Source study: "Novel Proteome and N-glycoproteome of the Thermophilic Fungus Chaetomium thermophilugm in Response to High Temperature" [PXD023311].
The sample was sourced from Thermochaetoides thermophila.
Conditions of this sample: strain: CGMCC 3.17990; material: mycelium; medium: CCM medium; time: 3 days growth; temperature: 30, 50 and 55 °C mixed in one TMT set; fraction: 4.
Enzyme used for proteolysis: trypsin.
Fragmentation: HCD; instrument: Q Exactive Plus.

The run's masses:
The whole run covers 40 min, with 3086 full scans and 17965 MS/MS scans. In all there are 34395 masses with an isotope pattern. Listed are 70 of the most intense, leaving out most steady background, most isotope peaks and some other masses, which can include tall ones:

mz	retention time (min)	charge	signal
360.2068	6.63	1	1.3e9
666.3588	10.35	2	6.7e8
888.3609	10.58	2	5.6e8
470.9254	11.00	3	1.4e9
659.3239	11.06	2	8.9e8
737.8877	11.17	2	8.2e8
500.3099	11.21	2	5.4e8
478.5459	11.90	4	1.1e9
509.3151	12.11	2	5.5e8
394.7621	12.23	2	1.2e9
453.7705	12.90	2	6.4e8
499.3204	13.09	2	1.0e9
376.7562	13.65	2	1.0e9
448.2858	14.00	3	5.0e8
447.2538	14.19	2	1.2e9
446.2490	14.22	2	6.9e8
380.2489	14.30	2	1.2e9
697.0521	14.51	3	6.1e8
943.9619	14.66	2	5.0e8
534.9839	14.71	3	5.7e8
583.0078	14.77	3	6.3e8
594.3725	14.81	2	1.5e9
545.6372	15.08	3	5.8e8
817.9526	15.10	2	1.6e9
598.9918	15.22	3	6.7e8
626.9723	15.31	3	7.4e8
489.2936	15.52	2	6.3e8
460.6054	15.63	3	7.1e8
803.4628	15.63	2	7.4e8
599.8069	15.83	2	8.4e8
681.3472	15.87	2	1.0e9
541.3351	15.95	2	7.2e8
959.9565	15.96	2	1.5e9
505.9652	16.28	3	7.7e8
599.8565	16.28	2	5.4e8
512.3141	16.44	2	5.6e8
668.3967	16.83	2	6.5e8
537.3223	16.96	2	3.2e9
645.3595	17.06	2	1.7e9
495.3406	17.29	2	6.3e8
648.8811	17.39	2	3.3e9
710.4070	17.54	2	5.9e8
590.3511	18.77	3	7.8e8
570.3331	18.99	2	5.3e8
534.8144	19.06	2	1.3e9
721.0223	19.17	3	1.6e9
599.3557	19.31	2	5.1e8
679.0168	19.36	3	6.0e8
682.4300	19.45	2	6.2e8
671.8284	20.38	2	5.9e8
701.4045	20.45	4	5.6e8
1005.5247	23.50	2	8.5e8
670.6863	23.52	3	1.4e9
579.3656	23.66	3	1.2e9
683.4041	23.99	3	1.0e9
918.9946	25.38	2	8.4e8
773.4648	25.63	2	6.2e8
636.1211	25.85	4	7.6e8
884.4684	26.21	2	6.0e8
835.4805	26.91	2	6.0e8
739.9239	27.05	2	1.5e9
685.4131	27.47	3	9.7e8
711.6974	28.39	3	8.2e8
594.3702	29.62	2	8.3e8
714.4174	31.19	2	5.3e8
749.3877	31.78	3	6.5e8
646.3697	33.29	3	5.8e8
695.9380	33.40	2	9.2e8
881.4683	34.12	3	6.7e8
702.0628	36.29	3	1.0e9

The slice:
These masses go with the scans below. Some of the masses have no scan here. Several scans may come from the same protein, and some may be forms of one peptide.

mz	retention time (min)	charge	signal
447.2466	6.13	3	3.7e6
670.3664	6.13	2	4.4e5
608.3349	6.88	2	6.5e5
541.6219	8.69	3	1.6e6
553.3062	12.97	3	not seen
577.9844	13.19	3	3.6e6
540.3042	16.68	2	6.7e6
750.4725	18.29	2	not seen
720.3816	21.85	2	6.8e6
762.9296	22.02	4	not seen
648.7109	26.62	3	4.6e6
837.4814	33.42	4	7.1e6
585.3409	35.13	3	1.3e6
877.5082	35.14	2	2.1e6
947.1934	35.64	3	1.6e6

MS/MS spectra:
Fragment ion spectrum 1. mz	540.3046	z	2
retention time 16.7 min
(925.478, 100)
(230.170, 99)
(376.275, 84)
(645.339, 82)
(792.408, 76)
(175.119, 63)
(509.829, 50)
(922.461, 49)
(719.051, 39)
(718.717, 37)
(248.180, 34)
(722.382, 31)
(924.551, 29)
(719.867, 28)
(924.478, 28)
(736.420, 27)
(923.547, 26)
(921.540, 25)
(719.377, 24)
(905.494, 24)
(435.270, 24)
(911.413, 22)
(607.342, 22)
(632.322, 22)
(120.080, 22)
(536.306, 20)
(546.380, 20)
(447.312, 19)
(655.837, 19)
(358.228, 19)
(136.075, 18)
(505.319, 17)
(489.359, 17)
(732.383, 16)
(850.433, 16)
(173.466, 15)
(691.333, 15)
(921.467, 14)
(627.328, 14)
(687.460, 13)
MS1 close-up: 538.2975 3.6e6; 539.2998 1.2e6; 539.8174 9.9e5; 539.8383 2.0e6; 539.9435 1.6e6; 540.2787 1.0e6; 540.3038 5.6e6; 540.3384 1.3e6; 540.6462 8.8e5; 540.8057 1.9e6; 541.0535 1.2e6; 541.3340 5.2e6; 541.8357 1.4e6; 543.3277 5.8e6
ID: [TMT6plex]-QASEFLR
Estimated probability: 95%
Source protein: ATP-dependent DNA helicase II subunit 2 (CTHT_0025310, G0S5X9, Chaetomium thermophilum)
Assignments: y1 at 175.119; y3 at 435.270; y6 at 722.382; b1 at 358.228; b4 at 645.339; b5 at 792.408; b6 at 905.494; b4-H2O at 627.328; immonium F at 120.080; cleaved tag at 230.170

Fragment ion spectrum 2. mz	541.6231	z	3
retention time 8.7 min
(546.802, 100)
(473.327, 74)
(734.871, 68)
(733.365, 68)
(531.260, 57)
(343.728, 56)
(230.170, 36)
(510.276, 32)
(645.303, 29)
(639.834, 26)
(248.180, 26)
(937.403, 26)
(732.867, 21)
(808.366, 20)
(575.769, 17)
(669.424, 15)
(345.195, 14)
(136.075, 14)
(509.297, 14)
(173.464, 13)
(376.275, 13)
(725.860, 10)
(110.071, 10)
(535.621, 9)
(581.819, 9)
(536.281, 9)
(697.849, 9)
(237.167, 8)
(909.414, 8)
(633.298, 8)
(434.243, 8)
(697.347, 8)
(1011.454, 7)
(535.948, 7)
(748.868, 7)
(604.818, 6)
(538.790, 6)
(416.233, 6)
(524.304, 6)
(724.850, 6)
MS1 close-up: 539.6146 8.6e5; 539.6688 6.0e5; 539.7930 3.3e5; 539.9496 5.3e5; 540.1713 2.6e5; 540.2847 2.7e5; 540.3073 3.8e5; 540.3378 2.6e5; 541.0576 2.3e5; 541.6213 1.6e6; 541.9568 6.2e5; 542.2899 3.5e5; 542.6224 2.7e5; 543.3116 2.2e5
ID: [TMT6plex]-DAN[Deamidated]NYEGRPK[TMT6plex]
Estimated probability: 99%
Source protein: RNA-binding protein rnp24-like protein (CTHT_0062810, G0SE82, Chaetomium thermophilum)
Assignments: y1 at 376.275; y2 at 473.327; y2^2 at 237.167; y4^2 at 343.728; y7^2 at 546.802; y9^2 at 639.834; b1 at 345.195; b2 at 416.233; b3 at 531.260; b4 at 645.303; b5 at 808.366; b6 at 937.403; b8^2 at 575.769; y4-NH3 at 669.424; a6 at 909.414; precursor-H2O^3 at 535.621; precursor-NH3^3 at 535.948; immonium Y at 136.075; cleaved tag at 230.170; precursor-NH3^3 isotope at 536.281

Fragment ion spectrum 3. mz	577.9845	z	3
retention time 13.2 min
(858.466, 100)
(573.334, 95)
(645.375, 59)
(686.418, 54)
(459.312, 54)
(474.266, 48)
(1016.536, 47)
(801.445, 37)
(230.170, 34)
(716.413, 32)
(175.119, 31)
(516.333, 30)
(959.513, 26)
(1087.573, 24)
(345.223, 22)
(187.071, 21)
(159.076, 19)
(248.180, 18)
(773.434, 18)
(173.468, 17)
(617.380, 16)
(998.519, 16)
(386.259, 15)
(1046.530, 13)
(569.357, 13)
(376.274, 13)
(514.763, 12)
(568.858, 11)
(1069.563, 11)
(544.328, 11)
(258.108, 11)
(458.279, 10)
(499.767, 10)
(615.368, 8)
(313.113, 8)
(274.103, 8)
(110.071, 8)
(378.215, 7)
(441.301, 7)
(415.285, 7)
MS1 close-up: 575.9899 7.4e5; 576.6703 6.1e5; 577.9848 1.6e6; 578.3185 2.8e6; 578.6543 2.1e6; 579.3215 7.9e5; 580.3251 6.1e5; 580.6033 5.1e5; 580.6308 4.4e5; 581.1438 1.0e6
ID: TK[TMT6plex]GEAGTGDIVEAVR
Estimated probability: 99%
Source protein: pyridoxal 5'-phosphate synthase (glutamine hydrolyzing) (CTHT_0037170, G0S7V9, Chaetomium thermophilum)
Assignments: y1 at 175.119; y3 at 345.223; y4 at 474.266; y5 at 573.334; y6 at 686.418; y7 at 801.445; y8 at 858.466; y9 at 959.513; y10 at 1016.536; y11 at 1087.573; b2 at 459.312; b3 at 516.333; b4 at 645.375; b5 at 716.413; b6 at 773.434; b9 at 1046.530; y10-H2O at 998.519; y10-H2O^2 at 499.767; y11-H2O at 1069.563; b2-H2O at 441.301; b6-H2O^2 at 378.215; b9-H2O^2 at 514.763; a4 at 617.380; internal-GT at 159.076; internal-GE at 187.071; internal-GEA at 258.108; internal-TGD at 274.103; internal-K[TMT6plex]G at 415.285; internal-K[TMT6plex]GE at 544.328; internal-K[TMT6plex]GEA at 615.368; cleaved tag at 230.170

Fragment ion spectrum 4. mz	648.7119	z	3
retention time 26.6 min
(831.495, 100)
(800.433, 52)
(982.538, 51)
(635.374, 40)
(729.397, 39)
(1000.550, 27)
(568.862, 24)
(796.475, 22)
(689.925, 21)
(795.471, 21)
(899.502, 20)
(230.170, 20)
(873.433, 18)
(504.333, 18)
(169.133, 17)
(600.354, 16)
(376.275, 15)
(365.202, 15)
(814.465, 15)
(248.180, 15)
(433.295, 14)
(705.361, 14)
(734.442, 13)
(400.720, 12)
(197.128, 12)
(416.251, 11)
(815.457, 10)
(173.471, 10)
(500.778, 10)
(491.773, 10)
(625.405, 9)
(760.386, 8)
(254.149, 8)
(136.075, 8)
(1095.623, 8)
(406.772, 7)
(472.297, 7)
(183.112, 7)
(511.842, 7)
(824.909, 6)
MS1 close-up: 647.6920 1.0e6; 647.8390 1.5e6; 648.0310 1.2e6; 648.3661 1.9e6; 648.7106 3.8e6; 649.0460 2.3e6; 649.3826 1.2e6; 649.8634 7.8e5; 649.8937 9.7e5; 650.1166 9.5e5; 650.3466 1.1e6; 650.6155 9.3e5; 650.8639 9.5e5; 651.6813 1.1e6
ID: [TMT6plex]-EIQEAVTIPVM[Carbamidomethyl]AK[TMT6plex]
Estimated probability: 30%
Source protein: pyridoxal 5'-phosphate synthase (glutamine hydrolyzing) (CTHT_0037170, G0S7V9, Chaetomium thermophilum), if the peptide is right
Assignments: y1 at 376.275; y3 at 635.374; y4 at 734.442; y5 at 831.495; y5^2 at 416.251; b2 at 472.297; b3 at 600.354; b4 at 729.397; b5 at 800.433; b6 at 899.502; b7 at 1000.550; y5-NH3 at 814.465; b7-H2O at 982.538; b8-H2O at 1095.623; internal-PV-CO at 169.133; internal-PV at 197.128; cleaved tag at 230.170

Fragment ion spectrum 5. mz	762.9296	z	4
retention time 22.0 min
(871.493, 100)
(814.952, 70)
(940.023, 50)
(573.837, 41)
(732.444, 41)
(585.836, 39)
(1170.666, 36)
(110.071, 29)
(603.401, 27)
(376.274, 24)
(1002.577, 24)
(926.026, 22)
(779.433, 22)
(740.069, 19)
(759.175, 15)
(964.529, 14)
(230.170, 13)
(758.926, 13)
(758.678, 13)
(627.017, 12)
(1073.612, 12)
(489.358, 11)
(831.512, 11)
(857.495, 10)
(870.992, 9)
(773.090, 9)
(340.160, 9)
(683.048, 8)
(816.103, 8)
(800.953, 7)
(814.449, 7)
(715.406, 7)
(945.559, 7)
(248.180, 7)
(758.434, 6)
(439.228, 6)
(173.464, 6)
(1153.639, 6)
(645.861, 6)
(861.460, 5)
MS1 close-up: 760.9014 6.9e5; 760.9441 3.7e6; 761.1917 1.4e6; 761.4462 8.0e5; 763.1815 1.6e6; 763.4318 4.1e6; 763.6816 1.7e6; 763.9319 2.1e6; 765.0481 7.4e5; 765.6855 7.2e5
ID: [TMT6plex]-GQTC[Carbamidomethyl]IK[TMT6plex]PWQALHPAGNVENLK[TMT6plex]
Estimated probability: 99%
Source protein: Arylsulfatase (CTHT_0047660, G0SAT2, Chaetomium thermophilum)
Assignments: y1 at 376.274; y2 at 489.358; y3 at 603.401; y4 at 732.444; y5 at 831.512; y6 at 945.559; y7 at 1002.577; y8 at 1073.612; y9 at 1170.666; y9^2 at 585.836; b6^2 at 573.837; b8^2 at 715.406; b9^2 at 779.433; b10^2 at 814.952; b11^2 at 871.493; b12^2 at 940.023; b12^3 at 627.017; b14^3 at 683.048; b16^3 at 740.069; b17^3 at 773.090; b18^3 at 816.103; y9-NH3 at 1153.639; precursor-H2O^4 at 758.434; precursor-NH3^4 at 758.678; internal-PAGN at 340.160; internal-PAGNV at 439.228; immonium H at 110.071; cleaved tag at 230.170; precursor-NH3^4 isotope at 758.926; precursor-NH3^4 2nd isotope at 759.175

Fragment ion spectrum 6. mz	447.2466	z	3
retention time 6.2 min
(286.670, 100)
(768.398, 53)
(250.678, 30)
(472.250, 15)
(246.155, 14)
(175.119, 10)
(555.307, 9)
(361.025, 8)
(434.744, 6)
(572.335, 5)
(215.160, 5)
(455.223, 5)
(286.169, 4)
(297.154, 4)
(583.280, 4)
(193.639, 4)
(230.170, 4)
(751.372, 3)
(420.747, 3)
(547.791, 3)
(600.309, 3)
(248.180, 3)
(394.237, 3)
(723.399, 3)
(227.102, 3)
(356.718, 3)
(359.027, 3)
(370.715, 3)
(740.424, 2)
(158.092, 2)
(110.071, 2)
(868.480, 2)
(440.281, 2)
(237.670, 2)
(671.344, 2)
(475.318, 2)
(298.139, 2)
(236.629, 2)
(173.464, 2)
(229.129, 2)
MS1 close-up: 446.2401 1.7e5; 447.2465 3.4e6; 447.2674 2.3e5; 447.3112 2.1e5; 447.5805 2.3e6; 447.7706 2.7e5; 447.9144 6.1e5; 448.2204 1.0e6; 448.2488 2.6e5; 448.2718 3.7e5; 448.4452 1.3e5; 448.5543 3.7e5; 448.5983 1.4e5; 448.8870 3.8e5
ID: [TMT6plex]-RADPAQPEAR
Estimated probability: 99%
Source protein: Uncharacterized protein (CTHT_0026470, G0S6J8, Chaetomium thermophilum)
Assignments: y1 at 175.119; y2 at 246.155; y4 at 472.250; y4^2 at 236.629; y5 at 600.309; y6 at 671.344; y7 at 768.398; b1^2 at 193.639; b3 at 572.335; b3^2 at 286.670; b5 at 740.424; b5^2 at 370.715; b6 at 868.480; b6^2 at 434.744; b8^2 at 547.791; y1-NH3 at 158.092; y2-NH3 at 229.129; y4-NH3 at 455.223; y5-NH3 at 583.280; y7-NH3 at 751.372; b2-NH3 at 440.281; b3-NH3 at 555.307; b5-NH3 at 723.399; internal-PE at 227.102; internal-PAQ at 297.154; internal-PEA at 298.139; cleaved tag at 230.170

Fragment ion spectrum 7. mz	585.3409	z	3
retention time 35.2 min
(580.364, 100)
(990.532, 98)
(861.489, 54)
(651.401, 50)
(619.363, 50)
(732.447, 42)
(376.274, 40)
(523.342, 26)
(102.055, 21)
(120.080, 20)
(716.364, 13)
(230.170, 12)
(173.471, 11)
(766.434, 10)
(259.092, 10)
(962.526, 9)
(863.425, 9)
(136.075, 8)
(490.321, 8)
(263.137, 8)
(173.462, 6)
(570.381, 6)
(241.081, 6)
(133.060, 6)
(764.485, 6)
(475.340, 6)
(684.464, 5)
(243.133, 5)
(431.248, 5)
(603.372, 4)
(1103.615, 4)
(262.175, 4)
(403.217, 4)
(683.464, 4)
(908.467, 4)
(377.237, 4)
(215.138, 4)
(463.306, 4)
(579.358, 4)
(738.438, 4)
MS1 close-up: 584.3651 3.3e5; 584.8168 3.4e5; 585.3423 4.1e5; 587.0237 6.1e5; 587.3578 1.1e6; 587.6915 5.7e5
ID: [TMT6plex]-FLEIEELAGFK[TMT6plex]
Estimated probability: 99%
Source protein: SEC7 domain-containing protein (CTHT_0032010, G0S4X5, Chaetomium thermophilum)
Assignments: y1 at 376.274; y2 at 523.342; y2^2 at 262.175; y3 at 580.364; y4 at 651.401; y5 at 764.485; b1 at 377.237; b2 at 490.321; b3 at 619.363; b4 at 732.447; b5 at 861.489; b6 at 990.532; b7 at 1103.615; internal-LE-CO at 215.138; internal-EE-H2O at 241.081; internal-LE at 243.133; internal-EE at 259.092; immonium E at 102.055; immonium F at 120.080; cleaved tag at 230.170

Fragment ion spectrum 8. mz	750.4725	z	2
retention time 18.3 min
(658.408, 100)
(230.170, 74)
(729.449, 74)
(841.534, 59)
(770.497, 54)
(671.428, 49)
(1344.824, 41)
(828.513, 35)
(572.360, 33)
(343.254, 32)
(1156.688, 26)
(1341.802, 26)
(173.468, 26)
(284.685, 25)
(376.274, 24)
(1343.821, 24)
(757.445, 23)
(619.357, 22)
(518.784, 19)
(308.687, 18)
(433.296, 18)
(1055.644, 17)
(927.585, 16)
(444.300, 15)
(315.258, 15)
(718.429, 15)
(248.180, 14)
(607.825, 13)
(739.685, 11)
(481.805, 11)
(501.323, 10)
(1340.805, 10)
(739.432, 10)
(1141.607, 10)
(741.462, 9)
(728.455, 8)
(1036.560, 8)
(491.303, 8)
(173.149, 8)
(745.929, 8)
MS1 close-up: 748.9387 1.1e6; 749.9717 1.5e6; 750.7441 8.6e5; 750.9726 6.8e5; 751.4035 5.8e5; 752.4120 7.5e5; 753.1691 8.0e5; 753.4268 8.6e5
ID: [TMT6plex]-LTGAVVAPQGK[TMT6plex] via the M+1 peak
Estimated probability: 99%
Source protein: RNA-binding protein rnp24-like protein (CTHT_0062810, G0SE82, Chaetomium thermophilum)
Assignments: y1 at 376.274; y2 at 433.296; y4 at 658.408; y5 at 729.449; y6 at 828.513; y7 at 927.585; y9 at 1055.644; y10 at 1156.688; b1 at 343.254; b2 at 444.300; b3 at 501.323; b4 at 572.360; b5 at 671.428; b6 at 770.497; b7 at 841.534; y8-NH3^2 at 491.303; a1 at 315.258; precursor-NH3^2 at 741.462; cleaved tag at 230.170

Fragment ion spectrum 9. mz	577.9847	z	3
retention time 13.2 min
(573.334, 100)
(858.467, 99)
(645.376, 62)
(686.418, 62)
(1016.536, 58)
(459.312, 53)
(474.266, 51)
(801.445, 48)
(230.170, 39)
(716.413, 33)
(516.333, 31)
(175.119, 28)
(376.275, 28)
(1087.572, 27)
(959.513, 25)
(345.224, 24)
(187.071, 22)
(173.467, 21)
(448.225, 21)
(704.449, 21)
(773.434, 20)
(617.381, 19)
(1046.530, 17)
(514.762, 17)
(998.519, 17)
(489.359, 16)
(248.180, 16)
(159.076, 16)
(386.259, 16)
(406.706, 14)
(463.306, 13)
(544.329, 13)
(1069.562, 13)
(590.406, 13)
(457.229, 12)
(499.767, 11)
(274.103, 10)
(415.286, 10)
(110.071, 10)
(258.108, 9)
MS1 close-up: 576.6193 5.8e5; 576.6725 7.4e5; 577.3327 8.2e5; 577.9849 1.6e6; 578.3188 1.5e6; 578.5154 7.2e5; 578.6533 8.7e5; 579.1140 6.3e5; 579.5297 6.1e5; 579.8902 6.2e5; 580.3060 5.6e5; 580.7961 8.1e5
The same precursor as scan 3 and at about the same time. Shared peaks include that scan's y4, y5, y6, y7, y8, y9, y10 and y11.
ID: TK[TMT6plex]GEAGTGDIVEAVR
Estimated probability: 98%
Source protein: pyridoxal 5'-phosphate synthase (glutamine hydrolyzing) (CTHT_0037170, G0S7V9, Chaetomium thermophilum)
Assignments: y1 at 175.119; y3 at 345.224; y4 at 474.266; y5 at 573.334; y6 at 686.418; y7 at 801.445; y8 at 858.467; y9 at 959.513; y10 at 1016.536; y11 at 1087.572; b2 at 459.312; b3 at 516.333; b4 at 645.376; b5 at 716.413; b6 at 773.434; b9 at 1046.530; y10-H2O at 998.519; y10-H2O^2 at 499.767; y11-H2O at 1069.562; b9-H2O^2 at 514.762; a4 at 617.381; internal-GT at 159.076; internal-GE at 187.071; internal-GEA at 258.108; internal-TGD at 274.103; internal-K[TMT6plex]G at 415.286; internal-DIVE at 457.229; internal-K[TMT6plex]GE at 544.329; cleaved tag at 230.170

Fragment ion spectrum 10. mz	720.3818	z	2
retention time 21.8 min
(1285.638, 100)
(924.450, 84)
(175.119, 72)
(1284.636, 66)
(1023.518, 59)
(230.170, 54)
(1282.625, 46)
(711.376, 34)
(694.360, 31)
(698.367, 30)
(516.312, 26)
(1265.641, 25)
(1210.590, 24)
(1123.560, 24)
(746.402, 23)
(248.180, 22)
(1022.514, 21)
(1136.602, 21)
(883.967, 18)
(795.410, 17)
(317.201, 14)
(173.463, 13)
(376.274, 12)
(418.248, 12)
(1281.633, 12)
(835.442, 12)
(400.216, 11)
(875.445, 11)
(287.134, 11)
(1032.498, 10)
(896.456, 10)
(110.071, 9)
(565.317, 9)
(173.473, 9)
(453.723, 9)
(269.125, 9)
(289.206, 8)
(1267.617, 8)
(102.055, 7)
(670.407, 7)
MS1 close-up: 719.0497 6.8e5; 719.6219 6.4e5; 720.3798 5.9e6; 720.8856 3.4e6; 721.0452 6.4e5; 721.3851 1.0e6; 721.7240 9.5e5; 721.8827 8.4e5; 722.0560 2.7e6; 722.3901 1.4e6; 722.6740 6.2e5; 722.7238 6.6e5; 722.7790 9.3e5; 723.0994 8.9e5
ID: [TMT6plex]-STFETEVLER
Estimated probability: 99%
Source protein: DNA polymerase (CTHT_0028750, G0S7T5, Chaetomium thermophilum)
Assignments: y1 at 175.119; y4 at 516.312; y6 at 746.402; y7 at 875.445; y8 at 1022.514; y9 at 1123.560; b1 at 317.201; b2 at 418.248; b3 at 565.317; b4 at 694.360; b5 at 795.410; b6 at 924.450; b7 at 1023.518; b8 at 1136.602; b9 at 1265.641; y2-NH3 at 287.134; y3-NH3 at 400.216; a1 at 289.206; a6 at 896.456; precursor-H2O^2 at 711.376; immonium E at 102.055; cleaved tag at 230.170

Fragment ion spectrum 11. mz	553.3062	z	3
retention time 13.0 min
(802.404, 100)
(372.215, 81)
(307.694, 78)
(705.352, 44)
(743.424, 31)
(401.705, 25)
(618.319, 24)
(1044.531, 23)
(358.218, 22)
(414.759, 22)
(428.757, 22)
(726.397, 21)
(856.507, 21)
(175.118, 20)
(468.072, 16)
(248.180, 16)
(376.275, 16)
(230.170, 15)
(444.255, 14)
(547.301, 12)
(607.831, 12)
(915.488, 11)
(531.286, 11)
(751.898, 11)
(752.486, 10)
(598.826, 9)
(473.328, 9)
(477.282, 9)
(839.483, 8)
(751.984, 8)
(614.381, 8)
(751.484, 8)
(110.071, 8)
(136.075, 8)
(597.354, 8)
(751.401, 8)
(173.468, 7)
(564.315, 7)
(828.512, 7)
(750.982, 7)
ID: [TMT6plex]-RLDEIPSSSPTAR
Estimated probability: 99%
Source protein: DNA polymerase (CTHT_0028750, G0S7T5, Chaetomium thermophilum)
Assignments: y1 at 175.118; y4 at 444.255; y5 at 531.286; y6 at 618.319; y7 at 705.352; y8 at 802.404; y8^2 at 401.705; y9 at 915.488; y10 at 1044.531; b3 at 614.381; b3^2 at 307.694; b4 at 743.424; b4^2 at 372.215; b5 at 856.507; b5^2 at 428.757; b6^2 at 477.282; b8^2 at 564.315; b9^2 at 607.831; b3-NH3 at 597.354; b4-NH3 at 726.397; b5-NH3 at 839.483; b9-H2O^2 at 598.826; a5 at 828.512; precursor-H2O^3 at 547.301; cleaved tag at 230.170

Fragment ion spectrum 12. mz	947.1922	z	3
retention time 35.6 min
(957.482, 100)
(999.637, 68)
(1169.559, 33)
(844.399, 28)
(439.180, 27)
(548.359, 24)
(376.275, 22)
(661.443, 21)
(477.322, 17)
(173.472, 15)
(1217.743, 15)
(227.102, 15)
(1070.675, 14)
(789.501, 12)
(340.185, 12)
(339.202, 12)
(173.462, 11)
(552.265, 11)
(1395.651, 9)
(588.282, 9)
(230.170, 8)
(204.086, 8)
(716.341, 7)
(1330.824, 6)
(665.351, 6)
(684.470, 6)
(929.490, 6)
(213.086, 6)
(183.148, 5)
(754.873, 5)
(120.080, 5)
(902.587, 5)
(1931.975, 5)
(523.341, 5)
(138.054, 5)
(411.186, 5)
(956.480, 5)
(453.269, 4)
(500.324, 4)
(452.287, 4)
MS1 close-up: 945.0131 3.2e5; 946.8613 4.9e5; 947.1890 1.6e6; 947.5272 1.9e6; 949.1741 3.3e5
ID: [TMT6plex]-ENDQQLPDPEILFAPLQLATK[TMT6plex] via the M+1 peak
Estimated probability: 99%
Source protein: SEC7 domain-containing protein (CTHT_0032010, G0S4X5, Chaetomium thermophilum)
Assignments: y1 at 376.275; y2 at 477.322; y3 at 548.359; y4 at 661.443; y5 at 789.501; y6 at 902.587; y7 at 999.637; y7^2 at 500.324; y8 at 1070.675; y9 at 1217.743; y10 at 1330.824; b3 at 588.282; b4 at 716.341; b5 at 844.399; b6 at 957.482; b8 at 1169.559; b10 at 1395.651; a6 at 929.490; internal-PD at 213.086; internal-PE at 227.102; internal-QLP at 339.202; internal-PEI at 340.185; internal-PDPE at 439.180; internal-PLQL at 452.287; internal-PEIL at 453.269; internal-PDPEI at 552.265; internal-PDPEIL at 665.351; immonium F at 120.080; cleaved tag at 230.170

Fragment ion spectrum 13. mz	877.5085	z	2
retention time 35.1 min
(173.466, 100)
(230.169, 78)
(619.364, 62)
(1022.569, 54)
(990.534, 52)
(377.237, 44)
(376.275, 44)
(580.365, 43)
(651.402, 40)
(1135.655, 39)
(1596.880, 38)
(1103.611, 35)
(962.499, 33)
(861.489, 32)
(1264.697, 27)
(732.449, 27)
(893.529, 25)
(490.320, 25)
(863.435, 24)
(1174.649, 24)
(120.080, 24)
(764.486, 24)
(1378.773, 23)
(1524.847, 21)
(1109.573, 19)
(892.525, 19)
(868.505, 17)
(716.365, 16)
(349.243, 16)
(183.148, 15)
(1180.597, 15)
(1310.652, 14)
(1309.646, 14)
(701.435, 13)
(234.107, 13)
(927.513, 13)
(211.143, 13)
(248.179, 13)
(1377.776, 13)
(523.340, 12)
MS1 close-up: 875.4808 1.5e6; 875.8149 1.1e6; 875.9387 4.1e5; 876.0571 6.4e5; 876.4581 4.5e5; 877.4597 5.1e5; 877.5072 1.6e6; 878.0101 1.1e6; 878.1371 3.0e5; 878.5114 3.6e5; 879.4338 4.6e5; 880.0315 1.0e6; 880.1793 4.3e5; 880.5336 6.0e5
The same neutral mass as scan 7, in a different charge state and at about the same time. Shared peaks include scan 7's b5, b6, b7, y1, y2, y3, y4 and y5.
ID: [TMT6plex]-FLEIEELAGFK[TMT6plex]
Estimated probability: 99%
Source protein: SEC7 domain-containing protein (CTHT_0032010, G0S4X5, Chaetomium thermophilum)
Assignments: y1 at 376.275; y2 at 523.340; y3 at 580.365; y4 at 651.402; y5 at 764.486; y6 at 893.529; y7 at 1022.569; y8 at 1135.655; y9 at 1264.697; y10 at 1377.776; b1 at 377.237; b2 at 490.320; b3 at 619.364; b4 at 732.449; b5 at 861.489; b6 at 990.534; b7 at 1103.611; b8 at 1174.649; a1 at 349.243; precursor-H2O^2 at 868.505; immonium F at 120.080; cleaved tag at 230.169

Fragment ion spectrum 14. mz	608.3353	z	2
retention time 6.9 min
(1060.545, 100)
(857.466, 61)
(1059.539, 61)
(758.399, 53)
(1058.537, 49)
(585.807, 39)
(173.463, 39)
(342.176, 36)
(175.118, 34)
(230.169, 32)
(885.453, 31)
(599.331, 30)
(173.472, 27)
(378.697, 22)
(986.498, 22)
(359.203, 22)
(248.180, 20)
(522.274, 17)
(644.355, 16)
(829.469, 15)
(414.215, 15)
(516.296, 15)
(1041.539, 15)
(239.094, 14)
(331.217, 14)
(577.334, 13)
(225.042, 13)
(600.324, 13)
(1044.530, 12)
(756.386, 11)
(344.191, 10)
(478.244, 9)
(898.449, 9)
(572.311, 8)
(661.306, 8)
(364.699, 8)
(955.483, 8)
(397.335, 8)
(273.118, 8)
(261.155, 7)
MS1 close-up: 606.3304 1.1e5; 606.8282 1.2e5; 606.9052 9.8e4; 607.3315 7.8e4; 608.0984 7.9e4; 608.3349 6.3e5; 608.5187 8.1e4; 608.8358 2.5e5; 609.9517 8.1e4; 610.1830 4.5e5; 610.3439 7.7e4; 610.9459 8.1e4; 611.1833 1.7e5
ID: [TMT6plex]-TGQQNVPSR
Estimated probability: 99%
Source protein: DUF155 domain-containing protein (CTHT_0058980, G0SD01, Chaetomium thermophilum)
Assignments: y1 at 175.118; y3 at 359.203; y5 at 572.311; y8 at 885.453; b1 at 331.217; b3 at 516.296; b4 at 644.355; b5 at 758.399; b6 at 857.466; y3-NH3 at 342.176; a6 at 829.469; precursor-H2O^2 at 599.331; cleaved tag at 230.169

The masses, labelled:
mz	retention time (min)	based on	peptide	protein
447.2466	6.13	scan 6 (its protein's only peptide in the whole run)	[TMT6plex]-RADPAQPEAR	Uncharacterized protein (G0S6J8) (rests on one peptide)
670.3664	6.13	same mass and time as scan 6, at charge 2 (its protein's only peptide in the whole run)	[TMT6plex]-RADPAQPEAR	Uncharacterized protein (G0S6J8) (rests on one peptide)
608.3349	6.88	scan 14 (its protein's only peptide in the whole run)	[TMT6plex]-TGQQNVPSR	DUF155 domain-containing protein (G0SD01) (rests on one peptide)
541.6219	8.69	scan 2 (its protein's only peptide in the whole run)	[TMT6plex]-DAN[Deamidated]NYEGRPK[TMT6plex]	RNA-binding protein rnp24-like protein (G0SE82) (rests on one peptide)
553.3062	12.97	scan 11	[TMT6plex]-RLDEIPSSSPTAR	DNA polymerase (G0S7T5)
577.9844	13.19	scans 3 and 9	TK[TMT6plex]GEAGTGDIVEAVR	pyridoxal 5'-phosphate synthase (glutamine hydrolyzing) (G0S7V9)
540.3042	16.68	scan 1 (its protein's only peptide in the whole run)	[TMT6plex]-QASEFLR	ATP-dependent DNA helicase II subunit 2 (G0S5X9) (rests on one peptide)
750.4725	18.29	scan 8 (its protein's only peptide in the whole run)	[TMT6plex]-LTGAVVAPQGK[TMT6plex] via the M+1 peak	RNA-binding protein rnp24-like protein (G0SE82) (rests on one peptide)
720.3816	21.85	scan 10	[TMT6plex]-STFETEVLER	DNA polymerase (G0S7T5)
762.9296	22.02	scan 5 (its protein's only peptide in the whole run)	[TMT6plex]-GQTC[Carbamidomethyl]IK[TMT6plex]PWQALHPAGNVENLK[TMT6plex]	Arylsulfatase (G0SAT2) (rests on one peptide)
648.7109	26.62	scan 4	[TMT6plex]-EIQEAVTIPVM[Carbamidomethyl]AK[TMT6plex] (only a guess)	pyridoxal 5'-phosphate synthase (glutamine hydrolyzing) (G0S7V9), if the peptide is right
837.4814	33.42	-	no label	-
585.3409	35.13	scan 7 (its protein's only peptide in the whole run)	[TMT6plex]-FLEIEELAGFK[TMT6plex]	SEC7 domain-containing protein (G0S4X5) (rests on one peptide)
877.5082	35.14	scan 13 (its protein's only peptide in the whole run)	[TMT6plex]-FLEIEELAGFK[TMT6plex]	SEC7 domain-containing protein (G0S4X5) (rests on one peptide)
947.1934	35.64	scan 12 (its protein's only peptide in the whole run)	[TMT6plex]-ENDQQLPDPEILFAPLQLATK[TMT6plex] via the M+1 peak	SEC7 domain-containing protein (G0S4X5) (rests on one peptide)

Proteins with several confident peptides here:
- Scans 2 and 8: 2 peptides of RNA-binding protein rnp24-like protein (CTHT_0062810, G0SE82, Chaetomium thermophilum). These scans cover residues 178-187 and 420-430 of its 436 residues.
- Scans 7, 12 and 13: 2 peptides of SEC7 domain-containing protein (CTHT_0032010, G0S4X5, Chaetomium thermophilum). These scans cover residues 37-57 and 1171-1181 of its 1861 residues.
- Scans 10 and 11: 2 peptides of DNA polymerase (CTHT_0028750, G0S7T5, Chaetomium thermophilum). These scans cover residues 34-46 and 65-74 of its 1108 residues.